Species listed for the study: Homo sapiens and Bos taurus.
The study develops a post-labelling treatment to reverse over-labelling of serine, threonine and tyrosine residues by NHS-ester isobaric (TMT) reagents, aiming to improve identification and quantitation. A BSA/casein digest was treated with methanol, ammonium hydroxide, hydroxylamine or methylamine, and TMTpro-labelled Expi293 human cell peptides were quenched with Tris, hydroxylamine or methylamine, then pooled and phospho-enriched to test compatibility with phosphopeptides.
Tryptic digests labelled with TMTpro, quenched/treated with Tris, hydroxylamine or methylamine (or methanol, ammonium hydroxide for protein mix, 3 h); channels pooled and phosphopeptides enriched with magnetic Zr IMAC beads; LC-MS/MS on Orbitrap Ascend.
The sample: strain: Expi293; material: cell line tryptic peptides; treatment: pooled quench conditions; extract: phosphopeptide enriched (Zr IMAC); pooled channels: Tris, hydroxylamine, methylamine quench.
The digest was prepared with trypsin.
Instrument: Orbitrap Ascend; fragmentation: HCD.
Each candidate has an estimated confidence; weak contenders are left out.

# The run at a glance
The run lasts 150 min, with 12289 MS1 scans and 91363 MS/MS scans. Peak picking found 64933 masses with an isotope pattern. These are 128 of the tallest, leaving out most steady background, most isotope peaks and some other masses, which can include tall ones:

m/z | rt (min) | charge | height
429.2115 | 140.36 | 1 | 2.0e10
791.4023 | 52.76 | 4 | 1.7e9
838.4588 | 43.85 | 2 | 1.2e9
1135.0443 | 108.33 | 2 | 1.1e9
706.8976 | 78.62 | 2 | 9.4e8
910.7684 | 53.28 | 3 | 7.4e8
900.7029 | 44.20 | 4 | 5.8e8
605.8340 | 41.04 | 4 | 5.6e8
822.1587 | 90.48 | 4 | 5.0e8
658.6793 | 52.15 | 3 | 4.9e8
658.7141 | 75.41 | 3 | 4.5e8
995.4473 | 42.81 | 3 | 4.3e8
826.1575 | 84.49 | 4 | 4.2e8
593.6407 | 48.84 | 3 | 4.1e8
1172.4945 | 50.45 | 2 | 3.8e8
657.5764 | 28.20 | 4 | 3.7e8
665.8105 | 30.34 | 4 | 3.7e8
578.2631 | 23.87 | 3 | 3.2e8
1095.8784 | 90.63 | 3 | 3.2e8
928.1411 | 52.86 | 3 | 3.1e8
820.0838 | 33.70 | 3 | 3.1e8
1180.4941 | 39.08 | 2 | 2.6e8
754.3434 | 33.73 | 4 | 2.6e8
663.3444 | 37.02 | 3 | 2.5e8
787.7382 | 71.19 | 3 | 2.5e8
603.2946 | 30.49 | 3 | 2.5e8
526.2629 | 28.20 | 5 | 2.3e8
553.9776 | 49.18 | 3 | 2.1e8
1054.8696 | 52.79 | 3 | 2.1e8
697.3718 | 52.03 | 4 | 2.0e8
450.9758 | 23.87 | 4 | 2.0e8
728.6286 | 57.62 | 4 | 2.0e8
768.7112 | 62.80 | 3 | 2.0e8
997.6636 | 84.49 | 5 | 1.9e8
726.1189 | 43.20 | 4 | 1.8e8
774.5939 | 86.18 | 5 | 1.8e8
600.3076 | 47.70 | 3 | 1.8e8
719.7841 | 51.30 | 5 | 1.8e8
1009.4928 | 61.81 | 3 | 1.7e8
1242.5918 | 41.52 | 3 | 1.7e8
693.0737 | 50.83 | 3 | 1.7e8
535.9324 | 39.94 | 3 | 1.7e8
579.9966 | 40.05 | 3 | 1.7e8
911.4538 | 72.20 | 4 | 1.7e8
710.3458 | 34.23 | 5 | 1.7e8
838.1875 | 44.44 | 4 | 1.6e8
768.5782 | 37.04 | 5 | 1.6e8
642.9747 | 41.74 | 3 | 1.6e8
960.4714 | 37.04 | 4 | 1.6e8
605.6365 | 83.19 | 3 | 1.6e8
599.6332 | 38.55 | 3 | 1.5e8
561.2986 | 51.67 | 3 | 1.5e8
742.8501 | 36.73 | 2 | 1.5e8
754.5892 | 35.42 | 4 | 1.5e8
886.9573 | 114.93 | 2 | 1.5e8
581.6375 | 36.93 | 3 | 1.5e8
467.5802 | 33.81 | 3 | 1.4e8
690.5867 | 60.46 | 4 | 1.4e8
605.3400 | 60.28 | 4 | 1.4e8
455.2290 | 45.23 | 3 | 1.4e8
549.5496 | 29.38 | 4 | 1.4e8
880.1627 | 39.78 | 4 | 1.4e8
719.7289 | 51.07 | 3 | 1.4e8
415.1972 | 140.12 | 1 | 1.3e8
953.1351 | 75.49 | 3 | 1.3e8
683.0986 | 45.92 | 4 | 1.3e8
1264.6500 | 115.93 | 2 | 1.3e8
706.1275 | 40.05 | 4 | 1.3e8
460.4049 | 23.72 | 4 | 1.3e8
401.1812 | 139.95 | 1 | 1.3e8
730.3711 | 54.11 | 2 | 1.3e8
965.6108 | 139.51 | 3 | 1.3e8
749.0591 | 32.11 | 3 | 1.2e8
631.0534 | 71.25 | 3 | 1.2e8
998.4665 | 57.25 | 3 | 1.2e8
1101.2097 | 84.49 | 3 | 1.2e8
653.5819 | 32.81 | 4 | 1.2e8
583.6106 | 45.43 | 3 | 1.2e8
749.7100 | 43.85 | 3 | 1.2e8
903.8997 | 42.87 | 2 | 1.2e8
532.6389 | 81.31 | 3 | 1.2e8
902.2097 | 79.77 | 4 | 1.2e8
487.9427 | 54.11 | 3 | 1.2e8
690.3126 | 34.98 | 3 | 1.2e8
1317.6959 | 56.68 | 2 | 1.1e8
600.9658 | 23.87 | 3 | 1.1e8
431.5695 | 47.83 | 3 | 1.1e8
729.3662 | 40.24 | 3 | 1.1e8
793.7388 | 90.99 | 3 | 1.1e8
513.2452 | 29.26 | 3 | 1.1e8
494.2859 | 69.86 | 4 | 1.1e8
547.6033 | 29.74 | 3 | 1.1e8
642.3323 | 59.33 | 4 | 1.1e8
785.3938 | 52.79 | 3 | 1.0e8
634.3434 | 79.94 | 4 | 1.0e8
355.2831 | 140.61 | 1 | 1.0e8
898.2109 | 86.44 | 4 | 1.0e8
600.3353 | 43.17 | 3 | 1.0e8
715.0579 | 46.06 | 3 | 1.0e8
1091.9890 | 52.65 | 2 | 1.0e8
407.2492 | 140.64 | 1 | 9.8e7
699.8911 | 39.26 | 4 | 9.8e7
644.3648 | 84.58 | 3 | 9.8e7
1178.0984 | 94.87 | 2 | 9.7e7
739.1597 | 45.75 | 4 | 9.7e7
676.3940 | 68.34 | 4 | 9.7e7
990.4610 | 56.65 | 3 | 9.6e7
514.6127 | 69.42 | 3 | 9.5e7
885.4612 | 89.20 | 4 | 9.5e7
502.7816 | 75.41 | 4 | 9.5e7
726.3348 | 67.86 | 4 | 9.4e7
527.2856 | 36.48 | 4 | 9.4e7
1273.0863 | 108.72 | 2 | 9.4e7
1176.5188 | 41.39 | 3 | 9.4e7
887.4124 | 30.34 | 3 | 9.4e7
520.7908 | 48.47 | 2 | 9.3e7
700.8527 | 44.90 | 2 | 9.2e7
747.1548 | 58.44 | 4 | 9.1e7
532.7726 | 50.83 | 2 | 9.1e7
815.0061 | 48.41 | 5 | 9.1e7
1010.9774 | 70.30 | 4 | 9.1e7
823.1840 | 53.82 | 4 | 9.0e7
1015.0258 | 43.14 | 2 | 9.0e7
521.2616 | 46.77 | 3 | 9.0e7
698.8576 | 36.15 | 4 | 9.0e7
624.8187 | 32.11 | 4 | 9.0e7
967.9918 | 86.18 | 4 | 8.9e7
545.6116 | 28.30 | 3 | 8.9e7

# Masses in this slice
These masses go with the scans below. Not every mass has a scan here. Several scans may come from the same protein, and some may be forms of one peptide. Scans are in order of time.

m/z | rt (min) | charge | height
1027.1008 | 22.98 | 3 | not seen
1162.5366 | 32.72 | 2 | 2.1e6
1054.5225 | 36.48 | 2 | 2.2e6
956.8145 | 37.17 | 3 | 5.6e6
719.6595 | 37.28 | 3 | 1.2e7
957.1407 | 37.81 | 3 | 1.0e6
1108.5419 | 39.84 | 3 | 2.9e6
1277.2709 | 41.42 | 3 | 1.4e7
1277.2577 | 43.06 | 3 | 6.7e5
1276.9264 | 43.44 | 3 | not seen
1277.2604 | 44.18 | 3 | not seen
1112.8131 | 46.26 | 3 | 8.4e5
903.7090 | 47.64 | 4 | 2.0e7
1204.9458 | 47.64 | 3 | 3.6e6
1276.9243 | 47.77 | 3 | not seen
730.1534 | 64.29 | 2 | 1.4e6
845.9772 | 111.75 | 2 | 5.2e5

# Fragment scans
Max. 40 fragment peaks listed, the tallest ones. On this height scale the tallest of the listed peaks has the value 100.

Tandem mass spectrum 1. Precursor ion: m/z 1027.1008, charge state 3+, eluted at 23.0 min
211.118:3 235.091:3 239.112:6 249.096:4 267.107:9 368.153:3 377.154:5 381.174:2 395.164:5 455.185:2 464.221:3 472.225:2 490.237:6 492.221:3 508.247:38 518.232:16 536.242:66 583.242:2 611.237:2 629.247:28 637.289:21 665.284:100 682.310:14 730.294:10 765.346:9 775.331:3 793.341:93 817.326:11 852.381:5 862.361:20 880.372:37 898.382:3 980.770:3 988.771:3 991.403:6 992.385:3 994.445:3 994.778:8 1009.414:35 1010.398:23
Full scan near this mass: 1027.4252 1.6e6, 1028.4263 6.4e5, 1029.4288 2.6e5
Ranked matches: unassigned

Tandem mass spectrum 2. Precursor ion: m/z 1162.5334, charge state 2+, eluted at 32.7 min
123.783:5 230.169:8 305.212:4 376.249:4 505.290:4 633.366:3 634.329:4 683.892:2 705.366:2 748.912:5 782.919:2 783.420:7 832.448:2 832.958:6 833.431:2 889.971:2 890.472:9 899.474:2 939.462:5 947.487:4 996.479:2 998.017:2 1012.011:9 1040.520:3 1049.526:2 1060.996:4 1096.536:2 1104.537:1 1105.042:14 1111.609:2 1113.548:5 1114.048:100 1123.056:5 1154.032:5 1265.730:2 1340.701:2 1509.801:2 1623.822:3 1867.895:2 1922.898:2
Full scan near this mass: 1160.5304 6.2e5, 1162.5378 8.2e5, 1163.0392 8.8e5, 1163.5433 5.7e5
Ranked matches:
- (+304.21)-AEEAQK(+304.21)TES(+79.97)VDNEGE, 0.85
- (+304.21)-AEEAQK(+304.21)T(+79.97)ESVDNEGE, 0.05
What each peak is (top candidate):
b1	376.249
b2	505.290
b3	634.329
b4	705.366
b5	833.431
b6	1265.730
b7(2+)	683.892
b9-98(2+)	782.919
b10-98(2+)	832.448
b11-98(2+)	889.971
precursor-98(2+)	1113.548
precursor-17(2+)	1154.032
tag ion	305.212

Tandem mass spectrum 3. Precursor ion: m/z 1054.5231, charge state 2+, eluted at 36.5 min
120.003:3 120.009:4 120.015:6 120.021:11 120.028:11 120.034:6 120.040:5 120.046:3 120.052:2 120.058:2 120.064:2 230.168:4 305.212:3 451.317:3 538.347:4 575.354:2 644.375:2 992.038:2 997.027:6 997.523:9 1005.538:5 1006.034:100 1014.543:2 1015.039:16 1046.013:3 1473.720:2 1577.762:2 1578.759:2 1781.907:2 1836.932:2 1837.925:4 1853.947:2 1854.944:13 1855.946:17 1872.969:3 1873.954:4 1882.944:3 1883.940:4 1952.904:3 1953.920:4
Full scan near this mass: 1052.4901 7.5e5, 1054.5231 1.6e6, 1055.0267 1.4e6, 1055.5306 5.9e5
Ranked matches:
- (+304.21)-NRS(+79.97)AEEGELAESK(+304.21), 0.80
- (+304.21)-NRSAEEGELAES(+79.97)K(+304.21), 0.05
What each peak is (top candidate):
y1	451.317
y2	538.347
b2	575.354
b3-98	644.375
precursor-98(2+)	1005.538
precursor-17(2+)	1046.013
tag ion	305.212

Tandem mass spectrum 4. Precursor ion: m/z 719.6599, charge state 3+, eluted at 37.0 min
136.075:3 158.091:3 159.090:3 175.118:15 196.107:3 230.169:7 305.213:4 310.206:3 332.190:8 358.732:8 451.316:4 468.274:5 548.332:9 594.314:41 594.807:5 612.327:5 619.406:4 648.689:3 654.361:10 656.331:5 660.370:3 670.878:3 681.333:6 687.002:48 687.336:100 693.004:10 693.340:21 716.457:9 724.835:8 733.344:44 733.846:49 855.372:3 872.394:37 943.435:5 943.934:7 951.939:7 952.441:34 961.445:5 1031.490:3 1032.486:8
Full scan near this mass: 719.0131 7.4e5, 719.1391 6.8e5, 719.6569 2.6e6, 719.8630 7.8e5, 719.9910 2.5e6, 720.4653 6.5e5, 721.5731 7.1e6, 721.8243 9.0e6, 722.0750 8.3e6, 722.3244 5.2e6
Ranked matches:
- (+304.21)-YGS(+79.97)PPQRDPNWNGER, 0.90
What each peak is:
y1	175.118
y7	872.394
y12(2+)	733.344
b1	468.274
y1-17	158.091
y7-17	855.372
y12-17(2+)	724.835
b3-98	594.314
precursor-98(3+)	687.002
Y immonium	136.075
W immonium	159.090
tag ion	305.213
precursor-98(3+) isotope	687.336
y12(2+) isotope	733.846

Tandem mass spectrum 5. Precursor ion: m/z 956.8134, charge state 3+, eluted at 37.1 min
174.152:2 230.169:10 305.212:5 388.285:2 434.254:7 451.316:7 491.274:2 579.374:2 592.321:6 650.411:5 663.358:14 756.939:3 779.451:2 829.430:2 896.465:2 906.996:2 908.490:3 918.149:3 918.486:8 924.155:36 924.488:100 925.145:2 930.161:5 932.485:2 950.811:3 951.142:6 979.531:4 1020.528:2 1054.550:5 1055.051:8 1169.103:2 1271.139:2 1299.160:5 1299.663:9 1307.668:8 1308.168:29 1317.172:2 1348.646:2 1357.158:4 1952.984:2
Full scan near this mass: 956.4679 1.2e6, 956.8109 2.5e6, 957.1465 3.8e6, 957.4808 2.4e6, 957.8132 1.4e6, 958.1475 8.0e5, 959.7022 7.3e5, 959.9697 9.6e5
Ranked matches:
- (+304.21)-EGTAPS(+79.97)ENGETK(+304.21)AEEAQK(+304.21), 0.99
What each peak is:
y1	451.316
y2	579.374
y3	650.411
y4	779.451
y5	908.490
y6	979.531
y8(2+)	756.939
y11(2+)	906.996
b1	434.254
b2	491.274
b3	592.321
b4	663.358
y14-98(2+)	1054.550
y17-98(2+)	1169.103
b6-98	829.430
b12-98(2+)	896.465
precursor-98(3+)	924.155
precursor-18(3+)	950.811
precursor-17(3+)	951.142
tag ion	305.212
precursor-98(3+) isotope	924.488
y14-98(2+) isotope	1055.051

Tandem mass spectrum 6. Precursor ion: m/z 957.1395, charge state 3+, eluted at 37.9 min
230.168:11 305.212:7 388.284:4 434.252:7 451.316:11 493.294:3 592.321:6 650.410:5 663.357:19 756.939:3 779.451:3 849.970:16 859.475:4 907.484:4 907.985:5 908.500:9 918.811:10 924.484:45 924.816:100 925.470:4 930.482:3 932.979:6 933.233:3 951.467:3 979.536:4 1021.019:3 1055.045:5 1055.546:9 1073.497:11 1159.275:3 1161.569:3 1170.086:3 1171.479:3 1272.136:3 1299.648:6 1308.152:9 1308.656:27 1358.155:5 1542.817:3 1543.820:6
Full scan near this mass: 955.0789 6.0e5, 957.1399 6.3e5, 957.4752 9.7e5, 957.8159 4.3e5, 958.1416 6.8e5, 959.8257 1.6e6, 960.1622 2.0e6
Compared with scan 5, this peptide measures about 0.98 Da heavier. Recurring here: scan 5's b3, b4, y1, y3, y4, y5, y6 and y8(2+). Shifted by that mass, divided by the ion's charge: scan 5's y11(2+) to 907.484.
Ranked matches:
- (+304.21)-EGTAPS(+79.97)EN(+0.98)GETK(+304.21)AEEAQK(+304.21), 0.90
What each peak is:
y1	451.316
y3	650.410
y4	779.451
y5	908.500
y6	979.536
y8(2+)	756.939
y10(2+)	849.970
y11(2+)	907.484
b1	434.252
b3	592.321
b4	663.357
b8	1171.479
y14-98(2+)	1055.045
b8-98	1073.497
precursor-98(3+)	924.484
precursor-17(3+)	951.467
tag ion	305.212
y11(2+) isotope	907.985
precursor-98(3+) isotope	924.816
y14-98(2+) isotope	1055.546

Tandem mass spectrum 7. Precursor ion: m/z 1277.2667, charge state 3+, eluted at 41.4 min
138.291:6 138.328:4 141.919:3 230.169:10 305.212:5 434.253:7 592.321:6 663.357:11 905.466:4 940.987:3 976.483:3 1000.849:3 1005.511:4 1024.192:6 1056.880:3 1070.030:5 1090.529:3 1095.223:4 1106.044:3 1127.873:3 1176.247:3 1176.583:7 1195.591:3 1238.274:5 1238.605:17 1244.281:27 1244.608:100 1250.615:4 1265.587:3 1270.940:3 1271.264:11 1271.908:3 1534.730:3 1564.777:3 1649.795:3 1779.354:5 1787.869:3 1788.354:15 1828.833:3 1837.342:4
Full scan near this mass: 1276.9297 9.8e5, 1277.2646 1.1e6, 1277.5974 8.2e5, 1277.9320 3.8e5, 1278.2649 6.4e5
Ranked matches:
- (+304.21)-EGTAPSENGETK(+304.21)AEEAQK(+304.21)TES(+79.97)VDNEGE selected as M+1, 0.65
- (+304.21)-EGTAPSENGETK(+304.21)AEEAQK(+304.21)T(+79.97)ESVDNEGE selected as M+1, 0.25
What each peak is (top candidate):
b1	434.253
b3	592.321
b4	663.357
b7	976.483
b8	1090.529
b12(2+)	905.466
b13(2+)	940.987
b14(2+)	1005.511
b15(2+)	1070.030
y23-98(2+)	1534.730
precursor-98(3+)	1244.281
precursor-18(3+)	1270.940
precursor-17(3+)	1271.264
tag ion	305.212
precursor-98(3+) isotope	1244.608

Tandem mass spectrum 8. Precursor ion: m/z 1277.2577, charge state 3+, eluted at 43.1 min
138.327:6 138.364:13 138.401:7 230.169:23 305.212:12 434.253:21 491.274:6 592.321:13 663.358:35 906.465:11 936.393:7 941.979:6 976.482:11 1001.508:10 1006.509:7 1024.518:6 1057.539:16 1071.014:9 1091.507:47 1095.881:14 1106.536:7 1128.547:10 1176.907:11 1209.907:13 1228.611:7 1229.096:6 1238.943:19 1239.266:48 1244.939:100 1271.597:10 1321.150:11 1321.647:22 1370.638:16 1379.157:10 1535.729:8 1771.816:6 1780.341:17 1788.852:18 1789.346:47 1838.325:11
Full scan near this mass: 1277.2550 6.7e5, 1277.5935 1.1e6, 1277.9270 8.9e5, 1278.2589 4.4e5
Against scan 6, the neutral mass is about 960.35 Da heavier. The peaks in common include that scan's b1, b3 and b4.
Ranked matches:
- (+304.21)-EGTAPSEN(+0.98)GET(+79.97)K(+304.21)AEEAQK(+304.21)TESVDNEGE, 0.60
What each peak is:
b1	434.253
b2	491.274
b3	592.321
b4	663.358
b7	976.482
b8	1091.507
y19-98(2+)	1321.150
tag ion	305.212
y19-98(2+) isotope	1321.647

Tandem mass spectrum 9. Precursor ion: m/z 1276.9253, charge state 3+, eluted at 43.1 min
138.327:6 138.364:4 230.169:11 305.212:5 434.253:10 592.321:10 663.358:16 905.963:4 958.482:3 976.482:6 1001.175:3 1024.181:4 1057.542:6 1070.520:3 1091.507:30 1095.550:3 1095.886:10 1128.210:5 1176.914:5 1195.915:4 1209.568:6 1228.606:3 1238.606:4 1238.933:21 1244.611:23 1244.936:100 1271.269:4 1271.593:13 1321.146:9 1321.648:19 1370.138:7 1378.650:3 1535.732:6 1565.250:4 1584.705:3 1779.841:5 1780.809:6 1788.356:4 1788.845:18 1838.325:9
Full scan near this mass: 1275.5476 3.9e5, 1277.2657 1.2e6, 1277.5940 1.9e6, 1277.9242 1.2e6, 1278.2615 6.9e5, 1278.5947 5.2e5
Ranked matches:
- (+304.21)-EGTAPSENGETK(+304.21)AEEAQK(+304.21)TES(+79.97)VDNEGE, 0.35
- (+304.21)-EGTAPSENGETK(+304.21)AEEAQK(+304.21)T(+79.97)ESVDNEGE, 0.10
- (+304.21)-EGTAPSENGET(+79.97)K(+304.21)AEEAQK(+304.21)TESVDNEGE, 0.10
What each peak is (top candidate):
y19(2+)	1370.138
b1	434.253
b3	592.321
b4	663.358
b7	976.482
y19-98(2+)	1321.146
tag ion	305.212
y19-98(2+) isotope	1321.648

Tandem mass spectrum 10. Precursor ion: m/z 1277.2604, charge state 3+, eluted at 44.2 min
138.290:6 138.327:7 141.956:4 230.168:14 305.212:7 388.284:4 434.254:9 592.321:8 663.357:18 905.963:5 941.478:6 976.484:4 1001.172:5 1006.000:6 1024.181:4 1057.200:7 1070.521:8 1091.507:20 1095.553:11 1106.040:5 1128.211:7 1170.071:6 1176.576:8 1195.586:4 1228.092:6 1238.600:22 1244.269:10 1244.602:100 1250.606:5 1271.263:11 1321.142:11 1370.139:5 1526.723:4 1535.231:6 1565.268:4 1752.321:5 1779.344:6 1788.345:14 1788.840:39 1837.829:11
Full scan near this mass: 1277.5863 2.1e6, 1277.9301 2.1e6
Relative to scan 6, the neutral mass is about 960.36 Da heavier. The peaks in common include that scan's b1, b3 and b4.
Ranked matches:
- (+304.21)-EGTAPSEN(+0.98)GETK(+304.21)AEEAQK(+304.21)T(+79.97)ESVDNEGE, 0.90
What each peak is:
y19(2+)	1370.139
b1	434.254
b3	592.321
b4	663.357
b7	976.484
b8	1091.507
b12(2+)	905.963
b13(2+)	941.478
b14(2+)	1006.000
b15(2+)	1070.521
b16(2+)	1106.040
b17(2+)	1170.071
y19-98(2+)	1321.142
y23-98(2+)	1535.231
precursor-98(3+)	1244.602
precursor-18(3+)	1271.263
tag ion	305.212

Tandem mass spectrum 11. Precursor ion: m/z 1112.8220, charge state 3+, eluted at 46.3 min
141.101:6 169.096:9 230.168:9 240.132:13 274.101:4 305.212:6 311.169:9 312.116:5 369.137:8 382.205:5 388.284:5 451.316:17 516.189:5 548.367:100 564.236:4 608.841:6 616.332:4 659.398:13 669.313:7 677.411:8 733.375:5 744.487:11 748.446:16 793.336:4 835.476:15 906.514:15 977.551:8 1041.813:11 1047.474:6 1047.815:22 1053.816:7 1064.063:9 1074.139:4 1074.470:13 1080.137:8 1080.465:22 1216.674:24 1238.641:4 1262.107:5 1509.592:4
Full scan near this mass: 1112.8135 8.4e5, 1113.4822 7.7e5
Ranked matches:
- (+42.01)-AESGESGGPPGSQDS(+79.97)AAGAEGAGAPAAAASAEPK(+304.21), 0.35
- (+42.01)-AESGESGGPPGS(+79.97)QDSAAGAEGAGAPAAAASAEPK(+304.21), 0.35
- (+42.01)-AESGES(+79.97)GGPPGSQDSAAGAEGAGAPAAAASAEPK(+304.21), 0.20
What each peak is (top candidate):
y1	451.316
y2	548.367
y3	677.411
y4	748.446
y5	835.476
y6	906.514
y7	977.551
y10	1216.674
y10(2+)	608.841
b5	516.189
y3-18	659.398
b3-18	312.116
b4-18	369.137
b17-98	1509.592
int(AP-28)	141.101
int(AP)	169.096
int(APA)	240.132
int(ESG)	274.101
int(APAA)	311.169
int(PAAAA)	382.205
tag ion	305.212

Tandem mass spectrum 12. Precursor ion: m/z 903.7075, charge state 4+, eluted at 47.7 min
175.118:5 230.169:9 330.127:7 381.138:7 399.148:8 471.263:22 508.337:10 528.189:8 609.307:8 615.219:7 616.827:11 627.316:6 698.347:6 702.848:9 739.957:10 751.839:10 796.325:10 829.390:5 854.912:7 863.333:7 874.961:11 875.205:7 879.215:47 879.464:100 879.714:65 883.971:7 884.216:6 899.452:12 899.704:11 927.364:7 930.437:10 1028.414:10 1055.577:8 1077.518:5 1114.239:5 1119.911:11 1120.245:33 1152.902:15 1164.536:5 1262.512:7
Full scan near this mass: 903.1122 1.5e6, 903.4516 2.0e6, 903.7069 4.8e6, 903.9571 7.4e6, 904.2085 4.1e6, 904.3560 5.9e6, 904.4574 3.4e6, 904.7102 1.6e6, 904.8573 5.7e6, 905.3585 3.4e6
Ranked matches:
- (+304.21)-STVTGERQS(+79.97)GDGQESTEPVENK(+304.21)VGK(+304.21), 0.30
- (+304.21)-S(+79.97)TVTGERQSGDGQESTEPVENK(+304.21)VGK(+304.21), 0.15
- (+304.21)-ST(+79.97)VTGERQSGDGQESTEPVENK(+304.21)VGK(+304.21), 0.10
What each peak is (top candidate):
y2	508.337
y8(2+)	739.957
y14(2+)	1055.577
b6	879.464
b11(2+)	751.839
b9-98(2+)	616.827
b11-98(2+)	702.848
precursor-98(4+)	879.215
precursor-17(4+)	899.452
precursor-17(4+) isotope	899.704

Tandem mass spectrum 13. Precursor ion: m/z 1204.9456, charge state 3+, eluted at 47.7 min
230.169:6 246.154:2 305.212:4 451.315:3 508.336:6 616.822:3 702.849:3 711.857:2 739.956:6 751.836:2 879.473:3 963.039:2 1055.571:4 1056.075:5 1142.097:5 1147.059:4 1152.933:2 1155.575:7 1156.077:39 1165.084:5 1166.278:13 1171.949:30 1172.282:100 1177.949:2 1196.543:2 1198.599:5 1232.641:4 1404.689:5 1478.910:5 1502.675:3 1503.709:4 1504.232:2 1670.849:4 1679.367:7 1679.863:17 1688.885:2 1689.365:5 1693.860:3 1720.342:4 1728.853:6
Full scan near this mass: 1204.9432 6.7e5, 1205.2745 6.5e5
Ranked matches:
- (+304.21)-STVTGERQS(+79.97)GDGQESTEPVENK(+304.21)VGK(+304.21) selected as M+1, 0.55
- (+304.21)-S(+79.97)TVTGERQSGDGQESTEPVENK(+304.21)VGK(+304.21) selected as M+1, 0.15
- (+304.21)-STVTGERQS(+79.97)GDGQ(+0.98)ESTEPVENK(+304.21)VGK(+304.21), 0.10
What each peak is (top candidate):
y1	451.315
y2	508.336
y8	1478.910
y8(2+)	739.956
y12(2+)	963.039
y14(2+)	1055.571
b6	879.473
b11	1502.675
b11(2+)	751.836
y2-17(2+)	246.154
b9-98	1232.641
b9-98(2+)	616.822
b11-98	1404.689
b11-98(2+)	702.849
precursor-98(3+)	1171.949
precursor-18(3+)	1198.599
tag ion	305.212
y14(2+) isotope	1056.075
precursor-98(3+) isotope	1172.282

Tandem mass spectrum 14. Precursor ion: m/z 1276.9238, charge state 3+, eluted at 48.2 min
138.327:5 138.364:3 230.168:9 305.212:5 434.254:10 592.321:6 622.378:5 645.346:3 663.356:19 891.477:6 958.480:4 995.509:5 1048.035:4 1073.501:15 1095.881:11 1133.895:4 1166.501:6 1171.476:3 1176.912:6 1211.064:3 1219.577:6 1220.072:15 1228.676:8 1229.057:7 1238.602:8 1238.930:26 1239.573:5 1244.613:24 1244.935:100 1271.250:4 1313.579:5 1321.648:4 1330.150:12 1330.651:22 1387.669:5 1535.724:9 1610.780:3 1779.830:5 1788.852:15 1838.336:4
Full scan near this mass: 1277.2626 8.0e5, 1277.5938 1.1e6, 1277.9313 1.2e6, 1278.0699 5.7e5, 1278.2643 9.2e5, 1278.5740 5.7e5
Compared with scan 10, the neutral mass is about 1.01 Da lighter. Recurring here: that scan's b1, b3 and b4.
Ranked matches:
- (+304.21)-EGTAPS(+79.97)ENGETK(+304.21)AEEAQK(+304.21)TESVDNEGE, 0.55
What each peak is:
y12	1610.780
y19(2+)	1330.150
b1	434.254
b3	592.321
b4	663.356
y19-17(2+)	1321.648
b4-18	645.346
b7-98	958.480
precursor-17(3+)	1271.250
tag ion	305.212
y19(2+) isotope	1330.651

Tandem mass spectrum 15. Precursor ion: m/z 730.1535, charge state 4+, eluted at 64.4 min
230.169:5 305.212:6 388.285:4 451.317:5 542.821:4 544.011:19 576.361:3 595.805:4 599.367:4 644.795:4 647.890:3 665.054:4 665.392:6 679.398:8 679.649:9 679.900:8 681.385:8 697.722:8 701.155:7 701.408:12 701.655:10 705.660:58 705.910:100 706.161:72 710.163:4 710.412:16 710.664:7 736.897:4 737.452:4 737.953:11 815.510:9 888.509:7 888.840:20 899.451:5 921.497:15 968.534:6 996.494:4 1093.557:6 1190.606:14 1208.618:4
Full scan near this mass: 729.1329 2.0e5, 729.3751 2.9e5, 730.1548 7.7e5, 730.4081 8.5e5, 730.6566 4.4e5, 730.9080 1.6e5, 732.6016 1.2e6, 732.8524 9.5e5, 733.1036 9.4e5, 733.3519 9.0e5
Ranked matches:
- (+304.21)-RTPQPVTIK(+304.21)PPPPEVVS(+79.97)RGSS, 0.50
- (+304.21)-RTPQPVTIK(+304.21)PPPPEVVSRGS(+79.97)S, 0.40
What each peak is (top candidate):
y12(2+)	644.795
b7(2+)	542.821
b8(2+)	599.367
b9(2+)	815.510
b9(3+)	544.011
b10(3+)	576.361
y9-98	899.451
y10-98	996.494
y11-98	1093.557
y12-98	1190.606
y12-98(2+)	595.805
precursor-98(4+)	705.660
tag ion	305.212
precursor-98(4+) isotope	705.910
precursor-98(4+) 2nd isotope	706.161

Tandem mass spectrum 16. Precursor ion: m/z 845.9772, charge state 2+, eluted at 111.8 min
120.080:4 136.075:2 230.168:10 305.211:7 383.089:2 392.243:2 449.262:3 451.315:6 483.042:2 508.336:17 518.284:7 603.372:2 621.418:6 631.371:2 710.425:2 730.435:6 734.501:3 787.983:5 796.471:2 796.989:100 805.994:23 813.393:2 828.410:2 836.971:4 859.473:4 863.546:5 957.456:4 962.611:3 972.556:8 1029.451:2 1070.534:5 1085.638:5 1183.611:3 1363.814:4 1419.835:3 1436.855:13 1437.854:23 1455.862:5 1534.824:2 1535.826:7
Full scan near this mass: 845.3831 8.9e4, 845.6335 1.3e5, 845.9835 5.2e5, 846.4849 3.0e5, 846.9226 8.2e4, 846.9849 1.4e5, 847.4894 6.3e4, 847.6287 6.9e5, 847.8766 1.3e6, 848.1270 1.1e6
Ranked matches:
- (+304.21)-SGS(+79.97)IVELIGK(+304.21), 0.99
What each peak is:
y1	451.315
y2	508.336
y3	621.418
y4	734.501
y5	863.546
y6	962.611
b1	392.243
b2	449.262
b5	828.410
b6	957.456
b7	1070.534
b8	1183.611
b3-98	518.284
b4-98	631.371
b5-98	730.435
b6-98	859.473
b7-98	972.556
b8-98	1085.638
precursor-98(2+)	796.989
precursor-18(2+)	836.971
tag ion	305.211

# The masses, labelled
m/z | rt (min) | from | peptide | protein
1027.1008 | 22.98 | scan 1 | unlabelled | -
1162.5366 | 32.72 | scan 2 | (+304.21)-AEEAQK(+304.21)TES(+79.97)VDNEGE (site uncertain) | HMGN3
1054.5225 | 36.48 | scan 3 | (+304.21)-NRS(+79.97)AEEGELAESK(+304.21) (site uncertain) | TNKS1BP1
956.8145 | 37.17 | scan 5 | (+304.21)-EGTAPS(+79.97)ENGETK(+304.21)AEEAQK(+304.21) | HMGN3
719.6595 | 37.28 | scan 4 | (+304.21)-YGS(+79.97)PPQRDPNWNGER | CASC3
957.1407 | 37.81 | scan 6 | (+304.21)-EGTAPS(+79.97)EN(+0.98)GETK(+304.21)AEEAQK(+304.21) | HMGN3
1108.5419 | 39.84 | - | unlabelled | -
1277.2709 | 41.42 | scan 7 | (+304.21)-EGTAPSENGETK(+304.21)AEEAQK(+304.21)TES(+79.97)VDNEGE selected as M+1 (site uncertain) | HMGN3
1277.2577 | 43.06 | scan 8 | (+304.21)-EGTAPSEN(+0.98)GET(+79.97)K(+304.21)AEEAQK(+304.21)TESVDNEGE (uncertain) | HMGN3, if the peptide is right
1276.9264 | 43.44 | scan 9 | (+304.21)-EGTAPSENGETK(+304.21)AEEAQK(+304.21)TES(+79.97)VDNEGE (only a guess) | HMGN3, if the peptide is right
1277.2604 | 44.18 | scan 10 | (+304.21)-EGTAPSEN(+0.98)GETK(+304.21)AEEAQK(+304.21)T(+79.97)ESVDNEGE | HMGN3
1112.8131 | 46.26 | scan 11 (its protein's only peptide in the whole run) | (+42.01)-AESGESGGPPGSQDS(+79.97)AAGAEGAGAPAAAASAEPK(+304.21) (site uncertain) | UBQLN1 (rests on one peptide)
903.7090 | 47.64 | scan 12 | (+304.21)-STVTGERQS(+79.97)GDGQESTEPVENK(+304.21)VGK(+304.21) (only a guess) | CASC3, if the peptide is right
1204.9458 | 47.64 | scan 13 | (+304.21)-STVTGERQS(+79.97)GDGQESTEPVENK(+304.21)VGK(+304.21) selected as M+1 (uncertain) | CASC3, if the peptide is right
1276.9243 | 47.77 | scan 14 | (+304.21)-EGTAPS(+79.97)ENGETK(+304.21)AEEAQK(+304.21)TESVDNEGE (uncertain) | HMGN3, if the peptide is right
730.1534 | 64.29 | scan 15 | (+304.21)-RTPQPVTIK(+304.21)PPPPEVVS(+79.97)RGSS (site uncertain) | CASC3
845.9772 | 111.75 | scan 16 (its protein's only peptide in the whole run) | (+304.21)-SGS(+79.97)IVELIGK(+304.21) | HTT (rests on one peptide)

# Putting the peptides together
- Scans 2, 5, 6, 7 and 10: 3 peptides of High mobility group nucleosome-binding domain-containing protein 3 (HMGN3, Q15651). These scans cover residues 73-99 of its 99 residues. Scans 8, 9 and 14 may belong here too.
- Scans 4 and 15: 2 peptides of Protein CASC3 (CASC3, O15234). These scans cover residues 263-277 and 683-703 of its 703 residues. Scans 12 and 13 may belong here too.